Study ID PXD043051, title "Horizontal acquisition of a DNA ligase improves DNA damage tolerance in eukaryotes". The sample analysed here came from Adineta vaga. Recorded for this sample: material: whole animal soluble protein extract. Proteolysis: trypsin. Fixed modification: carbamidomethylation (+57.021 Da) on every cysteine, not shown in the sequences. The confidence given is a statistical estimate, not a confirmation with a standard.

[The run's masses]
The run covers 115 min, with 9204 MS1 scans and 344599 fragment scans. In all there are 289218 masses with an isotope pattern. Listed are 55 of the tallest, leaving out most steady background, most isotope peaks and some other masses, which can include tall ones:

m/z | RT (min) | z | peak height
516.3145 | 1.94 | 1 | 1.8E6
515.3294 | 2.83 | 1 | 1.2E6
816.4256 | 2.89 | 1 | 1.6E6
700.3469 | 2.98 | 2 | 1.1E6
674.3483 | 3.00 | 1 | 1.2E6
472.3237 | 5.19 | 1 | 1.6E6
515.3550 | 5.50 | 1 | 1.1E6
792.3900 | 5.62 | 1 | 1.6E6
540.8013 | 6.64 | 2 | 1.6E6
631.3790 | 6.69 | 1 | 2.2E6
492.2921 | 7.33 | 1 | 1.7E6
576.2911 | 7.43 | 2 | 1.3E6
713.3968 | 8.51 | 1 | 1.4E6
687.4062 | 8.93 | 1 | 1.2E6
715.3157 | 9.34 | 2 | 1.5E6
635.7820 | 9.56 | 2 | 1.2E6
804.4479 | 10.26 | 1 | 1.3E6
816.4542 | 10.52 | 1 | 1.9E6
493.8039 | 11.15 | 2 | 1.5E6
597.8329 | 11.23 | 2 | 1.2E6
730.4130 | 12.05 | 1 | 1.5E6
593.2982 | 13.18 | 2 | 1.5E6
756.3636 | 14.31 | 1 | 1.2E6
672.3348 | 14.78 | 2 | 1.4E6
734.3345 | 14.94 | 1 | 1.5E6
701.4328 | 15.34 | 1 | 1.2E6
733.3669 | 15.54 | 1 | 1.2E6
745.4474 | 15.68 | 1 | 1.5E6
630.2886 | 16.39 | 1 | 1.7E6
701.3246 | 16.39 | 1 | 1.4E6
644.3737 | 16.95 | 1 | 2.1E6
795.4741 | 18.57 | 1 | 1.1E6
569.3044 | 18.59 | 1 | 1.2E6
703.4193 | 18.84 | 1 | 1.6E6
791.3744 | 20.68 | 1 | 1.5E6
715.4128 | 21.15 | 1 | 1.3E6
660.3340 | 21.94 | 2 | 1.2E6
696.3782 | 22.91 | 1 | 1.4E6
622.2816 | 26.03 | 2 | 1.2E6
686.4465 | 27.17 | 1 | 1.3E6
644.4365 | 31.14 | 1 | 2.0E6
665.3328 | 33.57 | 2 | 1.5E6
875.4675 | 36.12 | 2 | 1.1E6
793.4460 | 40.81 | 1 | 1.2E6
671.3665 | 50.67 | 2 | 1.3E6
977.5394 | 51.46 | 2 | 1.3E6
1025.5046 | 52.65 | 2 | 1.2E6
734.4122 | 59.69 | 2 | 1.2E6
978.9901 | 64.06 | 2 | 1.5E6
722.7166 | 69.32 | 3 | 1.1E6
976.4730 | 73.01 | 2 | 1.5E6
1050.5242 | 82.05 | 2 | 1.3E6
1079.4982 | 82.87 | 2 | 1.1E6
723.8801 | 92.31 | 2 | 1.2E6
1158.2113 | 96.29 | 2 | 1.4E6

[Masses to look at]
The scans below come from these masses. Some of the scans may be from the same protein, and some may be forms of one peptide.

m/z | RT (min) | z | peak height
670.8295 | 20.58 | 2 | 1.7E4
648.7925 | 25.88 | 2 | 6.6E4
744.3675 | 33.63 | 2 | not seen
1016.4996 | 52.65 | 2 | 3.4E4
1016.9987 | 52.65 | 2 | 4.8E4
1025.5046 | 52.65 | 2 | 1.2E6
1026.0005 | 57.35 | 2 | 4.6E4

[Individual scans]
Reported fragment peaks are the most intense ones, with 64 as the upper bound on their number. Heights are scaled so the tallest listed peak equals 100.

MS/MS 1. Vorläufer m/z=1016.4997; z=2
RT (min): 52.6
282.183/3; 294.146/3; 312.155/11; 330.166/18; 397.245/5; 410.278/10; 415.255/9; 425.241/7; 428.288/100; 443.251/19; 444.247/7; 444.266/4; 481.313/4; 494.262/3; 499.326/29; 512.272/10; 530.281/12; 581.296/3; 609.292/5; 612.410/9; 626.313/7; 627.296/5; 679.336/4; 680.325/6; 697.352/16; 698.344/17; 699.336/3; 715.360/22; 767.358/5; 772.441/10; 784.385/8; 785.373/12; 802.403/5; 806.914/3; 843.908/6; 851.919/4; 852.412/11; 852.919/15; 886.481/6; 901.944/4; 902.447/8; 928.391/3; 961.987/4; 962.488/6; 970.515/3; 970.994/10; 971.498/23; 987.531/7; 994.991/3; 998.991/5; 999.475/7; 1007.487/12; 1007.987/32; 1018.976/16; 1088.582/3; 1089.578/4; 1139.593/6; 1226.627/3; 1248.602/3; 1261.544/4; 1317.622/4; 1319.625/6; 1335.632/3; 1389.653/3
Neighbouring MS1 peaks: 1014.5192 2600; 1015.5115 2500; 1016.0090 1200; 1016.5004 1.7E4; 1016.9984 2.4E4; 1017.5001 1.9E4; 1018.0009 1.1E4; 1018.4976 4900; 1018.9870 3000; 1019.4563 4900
Explained peaks: 428.29 y4, 1007.99 precursor-NH3^2, 499.33 y5, 715.36 b7, 443.25 b4, 330.17 b3, 698.34 b7-NH3, 697.35 b7-H2O, 1007.49 precursor-H2O^2, 530.28 b5, 312.16 b3-H2O, 410.28 y4-H2O, 512.27 b5-H2O, 772.44 y7, 415.26 a4, 612.41 y6, 784.39 b8, 425.24 b4-H2O, 987.53 y9, 626.31 b6-H2O, 886.48 y8, 767.36 b8-NH3, 627.30 b6-NH3, 1317.62 y12, 1089.58 y10 isotope, 851.92 y16^2, 494.26 y9^2, 1248.60 y11, 970.52 y9-NH3, 1088.58 y10, 282.18 int LAP
Top candidate: ETVLSNAS[Dehydrated]CTTNCLAPLAK - 60% / ETVLS[Dehydrated]NASCTTNCLAPLAK - 20%
The site of the modification is ambiguous.
Source protein: Glyceraldehyde-3-phosphate dehydrogenase (EDS130_LOCUS20354, A0A814G483, Adineta ricciae), if the peptide is right

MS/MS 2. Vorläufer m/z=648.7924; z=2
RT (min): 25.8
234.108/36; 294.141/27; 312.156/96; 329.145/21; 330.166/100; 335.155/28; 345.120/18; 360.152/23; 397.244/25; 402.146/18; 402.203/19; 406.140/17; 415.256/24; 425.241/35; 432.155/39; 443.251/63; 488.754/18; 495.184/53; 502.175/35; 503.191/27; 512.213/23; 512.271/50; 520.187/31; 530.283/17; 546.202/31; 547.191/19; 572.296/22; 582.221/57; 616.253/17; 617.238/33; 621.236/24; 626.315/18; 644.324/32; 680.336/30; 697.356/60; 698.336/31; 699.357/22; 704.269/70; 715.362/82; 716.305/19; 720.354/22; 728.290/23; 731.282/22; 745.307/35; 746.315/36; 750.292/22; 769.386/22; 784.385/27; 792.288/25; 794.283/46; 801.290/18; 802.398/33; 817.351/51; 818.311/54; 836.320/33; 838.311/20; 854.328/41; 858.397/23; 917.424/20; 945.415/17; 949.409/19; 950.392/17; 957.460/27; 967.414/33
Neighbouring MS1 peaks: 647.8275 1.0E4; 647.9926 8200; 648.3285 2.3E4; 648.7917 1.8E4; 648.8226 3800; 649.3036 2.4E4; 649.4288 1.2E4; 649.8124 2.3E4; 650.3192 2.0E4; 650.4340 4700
Explained peaks: 330.17 b3, 312.16 b3-H2O, 715.36 b7, 443.25 b4, 697.36 b7-H2O, 582.22 y5, 495.18 y4, 512.27 b5-H2O, 854.33 y8, 234.11 y2, 425.24 b4-H2O, 836.32 y8-H2O, 802.40 b8, 967.41 y9, 644.32 b6, 698.34 b7-NH3, 335.16 y3, 784.39 b8-H2O, 415.26 a4, 360.15 int SNAS, 949.41 y9-H2O, 626.32 b6-H2O, 530.28 b5, 950.39 y9-NH3
Top candidate: ETVLSNASCTTN - 99%
Source protein: Glyceraldehyde-3-phosphate dehydrogenase (EDS130_LOCUS20354, A0A814G483, Adineta ricciae)

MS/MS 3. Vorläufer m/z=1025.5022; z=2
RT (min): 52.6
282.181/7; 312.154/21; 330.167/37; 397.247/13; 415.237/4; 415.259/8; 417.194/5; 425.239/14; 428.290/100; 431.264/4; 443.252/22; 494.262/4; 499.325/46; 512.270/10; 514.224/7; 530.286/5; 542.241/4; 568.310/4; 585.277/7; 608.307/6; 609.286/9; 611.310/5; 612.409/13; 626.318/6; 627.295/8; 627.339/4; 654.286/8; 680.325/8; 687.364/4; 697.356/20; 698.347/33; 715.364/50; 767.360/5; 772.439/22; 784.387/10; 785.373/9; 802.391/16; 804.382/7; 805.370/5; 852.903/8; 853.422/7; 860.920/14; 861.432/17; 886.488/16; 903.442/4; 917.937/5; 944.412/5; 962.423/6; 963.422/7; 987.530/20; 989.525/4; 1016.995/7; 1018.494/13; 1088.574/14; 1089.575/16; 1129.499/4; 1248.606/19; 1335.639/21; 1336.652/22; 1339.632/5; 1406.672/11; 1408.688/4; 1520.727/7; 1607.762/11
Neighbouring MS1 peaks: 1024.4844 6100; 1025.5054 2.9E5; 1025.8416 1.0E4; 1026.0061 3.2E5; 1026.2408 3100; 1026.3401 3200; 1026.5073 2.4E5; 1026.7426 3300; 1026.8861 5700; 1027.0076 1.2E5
Relative to scan 2, this peptide measures about 753.42 Da heavier. Shared peaks include scan 2's b3, b4, b5, b7 and b8. Moved by the same mass: that scan's y2 to 987.53 (y9 here), y3 to 1088.57 (y10 here), y4 to 1248.61 (y11 here), y5 to 1335.64 (y12 here), y8 to 1607.76 (y15 here).
Explained peaks: 428.29 y4, 715.36 b7, 499.33 y5, 330.17 b3, 698.35 b7-NH3, 443.25 b4, 1336.65 y12 isotope, 772.44 y7, 312.15 b3-H2O, 1335.64 y12, 697.36 b7-H2O, 987.53 y9, 1248.61 y11, 1089.58 y10 isotope, 802.39 b8, 886.49 y8, 1088.57 y10, 860.92 y16^2, 425.24 b4-H2O, 612.41 y6, 1607.76 y15, 1406.67 y13, 512.27 b5-H2O, 784.39 b8-H2O, 785.37 b8-NH3, 415.26 a4, 627.30 b6-NH3, 1017.00 precursor-NH3^2, 1520.73 y14, 804.38 y15^2, 963.42 b9 isotope, 282.18 int LAP, 962.42 b9, 626.32 b6-H2O, 944.41 b9-H2O, 530.29 b5, 494.26 y9^2, 687.36 a7
Top candidate: ETVLSNASCTTNCLAPLAK - 99%
Source protein: Glyceraldehyde-3-phosphate dehydrogenase (EDS130_LOCUS20354, A0A814G483, Adineta ricciae)

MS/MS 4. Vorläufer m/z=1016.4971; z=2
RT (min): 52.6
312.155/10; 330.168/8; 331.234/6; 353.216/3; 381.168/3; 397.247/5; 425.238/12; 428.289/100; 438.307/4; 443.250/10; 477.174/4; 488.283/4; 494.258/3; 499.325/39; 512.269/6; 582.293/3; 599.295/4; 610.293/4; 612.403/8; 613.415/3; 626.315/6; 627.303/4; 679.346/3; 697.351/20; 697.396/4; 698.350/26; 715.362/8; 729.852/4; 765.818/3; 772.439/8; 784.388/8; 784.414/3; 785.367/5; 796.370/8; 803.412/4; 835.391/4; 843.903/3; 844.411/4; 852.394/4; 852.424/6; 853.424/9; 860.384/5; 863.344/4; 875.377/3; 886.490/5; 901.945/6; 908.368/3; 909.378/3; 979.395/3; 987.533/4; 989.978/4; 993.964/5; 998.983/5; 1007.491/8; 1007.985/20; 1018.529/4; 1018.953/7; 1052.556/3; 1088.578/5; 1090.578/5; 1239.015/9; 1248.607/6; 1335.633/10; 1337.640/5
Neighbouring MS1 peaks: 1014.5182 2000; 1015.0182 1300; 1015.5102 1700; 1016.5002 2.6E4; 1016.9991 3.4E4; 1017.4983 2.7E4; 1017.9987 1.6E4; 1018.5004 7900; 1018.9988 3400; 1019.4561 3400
Explained peaks: no ion series assigned
Top candidate: none found

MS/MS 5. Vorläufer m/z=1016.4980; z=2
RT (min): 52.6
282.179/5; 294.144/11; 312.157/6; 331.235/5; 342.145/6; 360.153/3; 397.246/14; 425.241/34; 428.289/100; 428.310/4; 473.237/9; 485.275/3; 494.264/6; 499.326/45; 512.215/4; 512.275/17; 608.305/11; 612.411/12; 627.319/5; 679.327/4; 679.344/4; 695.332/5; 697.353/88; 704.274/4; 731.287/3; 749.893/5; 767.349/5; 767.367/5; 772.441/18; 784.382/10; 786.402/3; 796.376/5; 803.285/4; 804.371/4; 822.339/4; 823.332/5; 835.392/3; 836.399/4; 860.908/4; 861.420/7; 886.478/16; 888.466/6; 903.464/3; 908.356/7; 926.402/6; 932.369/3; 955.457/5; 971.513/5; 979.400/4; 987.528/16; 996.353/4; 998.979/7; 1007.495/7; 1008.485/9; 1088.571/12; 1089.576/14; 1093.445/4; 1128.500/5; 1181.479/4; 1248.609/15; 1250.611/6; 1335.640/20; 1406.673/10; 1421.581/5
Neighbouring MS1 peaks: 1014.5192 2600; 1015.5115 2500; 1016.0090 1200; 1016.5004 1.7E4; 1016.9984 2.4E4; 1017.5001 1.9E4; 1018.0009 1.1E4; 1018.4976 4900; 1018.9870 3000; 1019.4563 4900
Relative to scan 3, the neutral mass is about 18.01 Da lighter. Recurring here: scan 3's y9, y9^2, y10, y11, y12, y13, y15^2 and y16^2. Shifted by that mass: scan 3's b3 to 312.16, b4 to 425.24, b5 to 512.28, b7 to 697.35, b8 to 784.38.
Explained peaks: 428.29 y4, 697.35 b7, 499.33 y5, 425.24 b4, 1335.64 y12, 772.44 y7, 512.28 b5, 886.48 y8, 987.53 y9, 1248.61 y11, 397.25 a4, 1089.58 y10 isotope, 1088.57 y10, 612.41 y6, 608.31 b6-H2O, 294.14 b3-H2O, 1406.67 y13, 784.38 b8, 1007.50 precursor-H2O^2, 926.40 b9-H2O, 312.16 b3, 494.26 y9^2, 695.33 y13-NH3^2, 282.18 int LAP, 767.35 b8-NH3, 1128.50 b11-H2O, 331.24 y3, 804.37 y15^2, 860.91 y16^2, 679.34 b7-H2O, 360.15 int SNAS
Top candidate: [Glu->pyro-Glu]-ETVLSNASCTTNCLAPLAK - 75%
Source protein: Glyceraldehyde-3-phosphate dehydrogenase (EDS130_LOCUS20354, A0A814G483, Adineta ricciae), if the peptide is right

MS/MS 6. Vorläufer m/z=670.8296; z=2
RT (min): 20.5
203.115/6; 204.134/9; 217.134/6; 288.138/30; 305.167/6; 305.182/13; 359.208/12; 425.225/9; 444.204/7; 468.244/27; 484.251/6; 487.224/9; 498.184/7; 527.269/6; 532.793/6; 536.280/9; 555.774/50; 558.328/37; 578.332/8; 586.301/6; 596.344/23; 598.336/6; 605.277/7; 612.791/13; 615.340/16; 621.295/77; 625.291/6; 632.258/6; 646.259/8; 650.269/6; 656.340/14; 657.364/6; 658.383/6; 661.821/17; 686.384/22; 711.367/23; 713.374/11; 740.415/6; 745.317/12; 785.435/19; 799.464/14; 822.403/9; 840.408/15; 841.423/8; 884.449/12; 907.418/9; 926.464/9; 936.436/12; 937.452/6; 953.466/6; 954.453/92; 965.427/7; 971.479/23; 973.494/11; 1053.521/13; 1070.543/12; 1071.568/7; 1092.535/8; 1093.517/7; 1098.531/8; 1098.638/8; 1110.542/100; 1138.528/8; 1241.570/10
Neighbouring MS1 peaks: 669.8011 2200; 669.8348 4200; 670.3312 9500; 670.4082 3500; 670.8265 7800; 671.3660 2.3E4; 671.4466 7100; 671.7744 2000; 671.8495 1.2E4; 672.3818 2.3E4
Explained peaks: 1110.54 y10, 954.45 y8, 621.30 y11^2, 555.77 y10^2, 288.14 b3, 468.24 y4, 596.34 y5, 711.37 y6, 661.82 precursor-H2O^2, 840.41 y7, 1053.52 y9, 305.18 y3, 745.32 b7, 936.44 y8-H2O, 204.13 y2, 822.40 y7-H2O, 1092.54 y10-H2O, 578.33 y5-H2O, 1093.52 y10-NH3, 527.27 y9^2
Top candidate: VMGVNEDKYTGK - 99%
Source protein: Glyceraldehyde-3-phosphate dehydrogenase (EDS130_LOCUS20354, A0A814G483, Adineta ricciae)

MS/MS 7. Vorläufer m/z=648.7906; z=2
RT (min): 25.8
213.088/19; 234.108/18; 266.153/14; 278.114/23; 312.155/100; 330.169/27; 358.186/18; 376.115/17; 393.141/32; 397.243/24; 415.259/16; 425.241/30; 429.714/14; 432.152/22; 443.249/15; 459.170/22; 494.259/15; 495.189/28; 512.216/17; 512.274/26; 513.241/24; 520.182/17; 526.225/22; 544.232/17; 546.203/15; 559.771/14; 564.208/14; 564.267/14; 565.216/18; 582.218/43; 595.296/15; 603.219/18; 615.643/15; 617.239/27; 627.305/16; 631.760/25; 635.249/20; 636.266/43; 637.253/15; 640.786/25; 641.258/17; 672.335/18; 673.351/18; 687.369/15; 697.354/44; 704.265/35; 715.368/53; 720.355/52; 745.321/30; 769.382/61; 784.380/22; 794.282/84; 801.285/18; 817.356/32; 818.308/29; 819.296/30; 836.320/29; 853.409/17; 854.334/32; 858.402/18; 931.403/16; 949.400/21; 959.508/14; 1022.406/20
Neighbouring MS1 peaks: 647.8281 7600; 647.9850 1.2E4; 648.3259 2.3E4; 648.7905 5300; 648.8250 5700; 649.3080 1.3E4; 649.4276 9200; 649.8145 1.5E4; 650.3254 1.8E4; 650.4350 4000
Same precursor as scan 2 and at about the same time. Shared peaks include that scan's b3, b4, b7, y2, y4, y5 and y8.
Explained peaks: 312.16 b3-H2O, 715.37 b7, 697.35 b7-H2O, 582.22 y5, 854.33 y8, 425.24 b4-H2O, 836.32 y8-H2O, 495.19 y4, 330.17 b3, 512.27 b5-H2O, 784.38 b8-H2O, 949.40 y9-H2O, 635.25 y6-H2O, 213.09 b2-H2O, 234.11 y2, 415.26 a4, 627.31 b6-NH3, 443.25 b4, 687.37 a7, 564.21 y5-H2O
Top candidate: ETVLSNASCTTN - 85%
Source protein: Glyceraldehyde-3-phosphate dehydrogenase (EDS130_LOCUS20354, A0A814G483, Adineta ricciae)

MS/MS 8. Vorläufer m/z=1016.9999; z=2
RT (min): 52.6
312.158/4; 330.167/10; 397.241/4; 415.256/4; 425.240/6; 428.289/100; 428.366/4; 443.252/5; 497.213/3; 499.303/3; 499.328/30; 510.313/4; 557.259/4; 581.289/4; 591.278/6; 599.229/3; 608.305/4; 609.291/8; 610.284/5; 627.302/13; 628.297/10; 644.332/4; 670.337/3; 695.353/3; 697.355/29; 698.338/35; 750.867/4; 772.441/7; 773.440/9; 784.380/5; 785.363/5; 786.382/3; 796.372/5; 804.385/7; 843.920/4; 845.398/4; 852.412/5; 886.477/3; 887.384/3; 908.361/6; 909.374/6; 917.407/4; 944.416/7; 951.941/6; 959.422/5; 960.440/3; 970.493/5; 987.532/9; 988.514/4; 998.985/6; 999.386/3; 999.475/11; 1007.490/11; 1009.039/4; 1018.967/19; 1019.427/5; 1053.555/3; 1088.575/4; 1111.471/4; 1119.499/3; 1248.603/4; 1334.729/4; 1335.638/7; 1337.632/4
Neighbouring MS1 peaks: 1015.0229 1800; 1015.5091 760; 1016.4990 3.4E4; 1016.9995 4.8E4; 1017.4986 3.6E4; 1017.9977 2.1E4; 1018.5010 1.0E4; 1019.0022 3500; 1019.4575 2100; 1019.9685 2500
Explained peaks: 428.29 y4, 698.34 b7, 499.33 y5, 627.30 b6, 330.17 b3, 987.53 y9, 609.29 b6-H2O, 1335.64 y12, 772.44 y7, 425.24 b4-H2O, 443.25 b4, 785.36 b8, 852.41 y16^2, 312.16 b3-H2O, 1248.60 y11, 1088.58 y10, 415.26 a4, 886.48 y8
Top candidate: ETVLSN[Ammonia-loss]ASCTTNCLAPLAK - 40%
Source protein: Glyceraldehyde-3-phosphate dehydrogenase (EDS130_LOCUS20354, A0A814G483, Adineta ricciae), if the peptide is right

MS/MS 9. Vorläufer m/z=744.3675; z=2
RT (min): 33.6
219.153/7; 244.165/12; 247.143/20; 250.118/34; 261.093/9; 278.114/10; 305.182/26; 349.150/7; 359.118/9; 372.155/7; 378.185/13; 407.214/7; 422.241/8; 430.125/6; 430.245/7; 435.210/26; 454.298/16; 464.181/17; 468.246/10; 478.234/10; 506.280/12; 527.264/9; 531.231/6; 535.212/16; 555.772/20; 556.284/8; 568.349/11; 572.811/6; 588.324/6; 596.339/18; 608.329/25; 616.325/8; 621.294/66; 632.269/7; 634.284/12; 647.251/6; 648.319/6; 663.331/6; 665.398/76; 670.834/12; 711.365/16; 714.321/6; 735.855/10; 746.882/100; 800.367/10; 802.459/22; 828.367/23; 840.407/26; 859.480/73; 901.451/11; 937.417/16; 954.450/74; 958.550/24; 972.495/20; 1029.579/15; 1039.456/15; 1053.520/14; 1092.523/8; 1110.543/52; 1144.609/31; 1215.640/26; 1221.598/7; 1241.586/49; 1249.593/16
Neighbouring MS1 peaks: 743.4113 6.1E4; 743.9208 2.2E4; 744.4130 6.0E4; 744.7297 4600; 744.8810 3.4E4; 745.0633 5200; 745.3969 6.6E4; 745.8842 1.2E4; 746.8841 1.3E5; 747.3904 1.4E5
Relative to scan 6, this peptide measures about 147.08 Da heavier. Shared peaks include that scan's y6, y7, y8, y9, y9^2, y10, y10^2 and y11^2. Moved by the same mass: that scan's b3 to 435.21 (b4 here).
Explained peaks: 954.45 y8, 621.29 y11^2, 1110.54 y10, 1241.59 y11, 435.21 b4, 840.41 y7, 305.18 y3, 247.14 b2, 555.77 y10^2, 596.34 y5, 937.42 y8-NH3, 711.37 y6, 1053.52 y9, 378.19 b3, 634.28 b11-NH3^2, 670.83 y12^2, 468.25 y4, 735.86 precursor-NH3^2, 359.12 int NED, 527.26 y9^2, 1092.52 y10-H2O, 219.15 a2, 648.32 b6
Top candidate: FVMGVNEDKYTGK - 99%
Source protein: Glyceraldehyde-3-phosphate dehydrogenase (EDS130_LOCUS20354, A0A814G483, Adineta ricciae)

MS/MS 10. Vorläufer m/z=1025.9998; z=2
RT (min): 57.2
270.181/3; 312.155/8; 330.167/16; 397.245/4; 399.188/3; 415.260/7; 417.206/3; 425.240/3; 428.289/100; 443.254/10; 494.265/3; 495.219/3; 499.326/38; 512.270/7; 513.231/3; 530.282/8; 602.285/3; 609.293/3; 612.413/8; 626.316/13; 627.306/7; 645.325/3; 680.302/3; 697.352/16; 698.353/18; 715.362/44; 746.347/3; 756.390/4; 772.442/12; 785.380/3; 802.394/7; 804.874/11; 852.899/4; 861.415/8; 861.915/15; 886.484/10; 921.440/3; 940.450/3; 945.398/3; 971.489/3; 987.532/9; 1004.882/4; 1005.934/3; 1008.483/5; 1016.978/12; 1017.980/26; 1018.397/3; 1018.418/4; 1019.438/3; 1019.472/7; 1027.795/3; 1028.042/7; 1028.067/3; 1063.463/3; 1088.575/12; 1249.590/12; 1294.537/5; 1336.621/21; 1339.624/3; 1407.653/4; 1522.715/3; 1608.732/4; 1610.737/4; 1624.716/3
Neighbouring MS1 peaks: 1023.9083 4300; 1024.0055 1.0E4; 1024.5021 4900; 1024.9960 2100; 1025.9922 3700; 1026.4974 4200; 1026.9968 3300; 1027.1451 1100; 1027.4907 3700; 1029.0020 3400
Explained peaks: no ion series assigned
Top candidate: no reliable match

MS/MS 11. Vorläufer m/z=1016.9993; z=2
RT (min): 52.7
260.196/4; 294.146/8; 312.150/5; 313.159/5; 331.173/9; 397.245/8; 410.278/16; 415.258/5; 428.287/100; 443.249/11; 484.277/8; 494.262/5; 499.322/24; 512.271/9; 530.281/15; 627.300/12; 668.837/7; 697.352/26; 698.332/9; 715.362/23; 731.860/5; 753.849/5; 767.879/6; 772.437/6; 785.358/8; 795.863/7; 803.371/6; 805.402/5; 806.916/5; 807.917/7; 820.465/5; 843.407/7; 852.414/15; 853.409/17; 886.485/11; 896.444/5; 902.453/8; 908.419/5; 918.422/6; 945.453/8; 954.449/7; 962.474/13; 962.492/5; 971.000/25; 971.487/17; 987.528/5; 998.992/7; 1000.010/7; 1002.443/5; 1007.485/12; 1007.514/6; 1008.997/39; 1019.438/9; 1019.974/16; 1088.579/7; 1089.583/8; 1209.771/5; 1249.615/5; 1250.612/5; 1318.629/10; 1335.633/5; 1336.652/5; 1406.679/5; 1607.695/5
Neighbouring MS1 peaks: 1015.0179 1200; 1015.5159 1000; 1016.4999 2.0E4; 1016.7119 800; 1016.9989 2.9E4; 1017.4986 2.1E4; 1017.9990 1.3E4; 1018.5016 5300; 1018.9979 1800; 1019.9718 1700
Against scan 3, the neutral mass is about 17.01 Da lighter. Shared peaks include scan 3's y5, y7, y8, y9, y9^2, y10, y12 and y13. Moved by the same mass, divided by the ion's charge: scan 3's y15^2 to 795.86, y16^2 to 852.41.
Explained peaks: 428.29 y4, 499.32 y5, 410.28 y4-H2O, 852.41 y16^2, 530.28 b5, 627.30 b6, 443.25 b4, 886.49 y8, 1318.63 y12-NH3, 512.27 b5-H2O, 698.33 b7, 785.36 b8, 1089.58 y10 isotope, 843.41 y16-H2O^2, 1088.58 y10, 795.86 y15^2, 772.44 y7, 987.53 y9, 312.15 b3-H2O, 415.26 a4, 1335.63 y12, 1406.68 y13, 494.26 y9^2
Top candidate: ETVLSN[Ammonia-loss]ASCTTNCLAPLAK - 80%
Source protein: Glyceraldehyde-3-phosphate dehydrogenase (EDS130_LOCUS20354, A0A814G483, Adineta ricciae), if the peptide is right

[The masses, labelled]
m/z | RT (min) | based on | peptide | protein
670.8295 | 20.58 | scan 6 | VMGVNEDKYTGK | Glyceraldehyde-3-phosphate dehydrogenase (A0A814G483)
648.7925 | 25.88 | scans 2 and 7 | ETVLSNASCTTN | Glyceraldehyde-3-phosphate dehydrogenase (A0A814G483)
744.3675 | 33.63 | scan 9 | FVMGVNEDKYTGK | Glyceraldehyde-3-phosphate dehydrogenase (A0A814G483)
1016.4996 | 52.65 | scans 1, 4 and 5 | [Glu->pyro-Glu]-ETVLSNASCTTNCLAPLAK (uncertain) | Glyceraldehyde-3-phosphate dehydrogenase (A0A814G483), if the peptide is right
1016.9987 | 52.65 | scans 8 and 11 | ETVLSN[Ammonia-loss]ASCTTNCLAPLAK (uncertain) | Glyceraldehyde-3-phosphate dehydrogenase (A0A814G483), if the peptide is right
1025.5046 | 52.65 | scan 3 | ETVLSNASCTTNCLAPLAK | Glyceraldehyde-3-phosphate dehydrogenase (A0A814G483)
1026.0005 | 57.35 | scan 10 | not assigned | -

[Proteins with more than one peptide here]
- Scans 2, 3, 6, 7 and 9: 4 peptides of Glyceraldehyde-3-phosphate dehydrogenase (EDS130_LOCUS20354, A0A814G483, Adineta ricciae). These scans cover residues 132-163 of its 339 residues. Scans 1, 5, 8 and 11 may belong here too.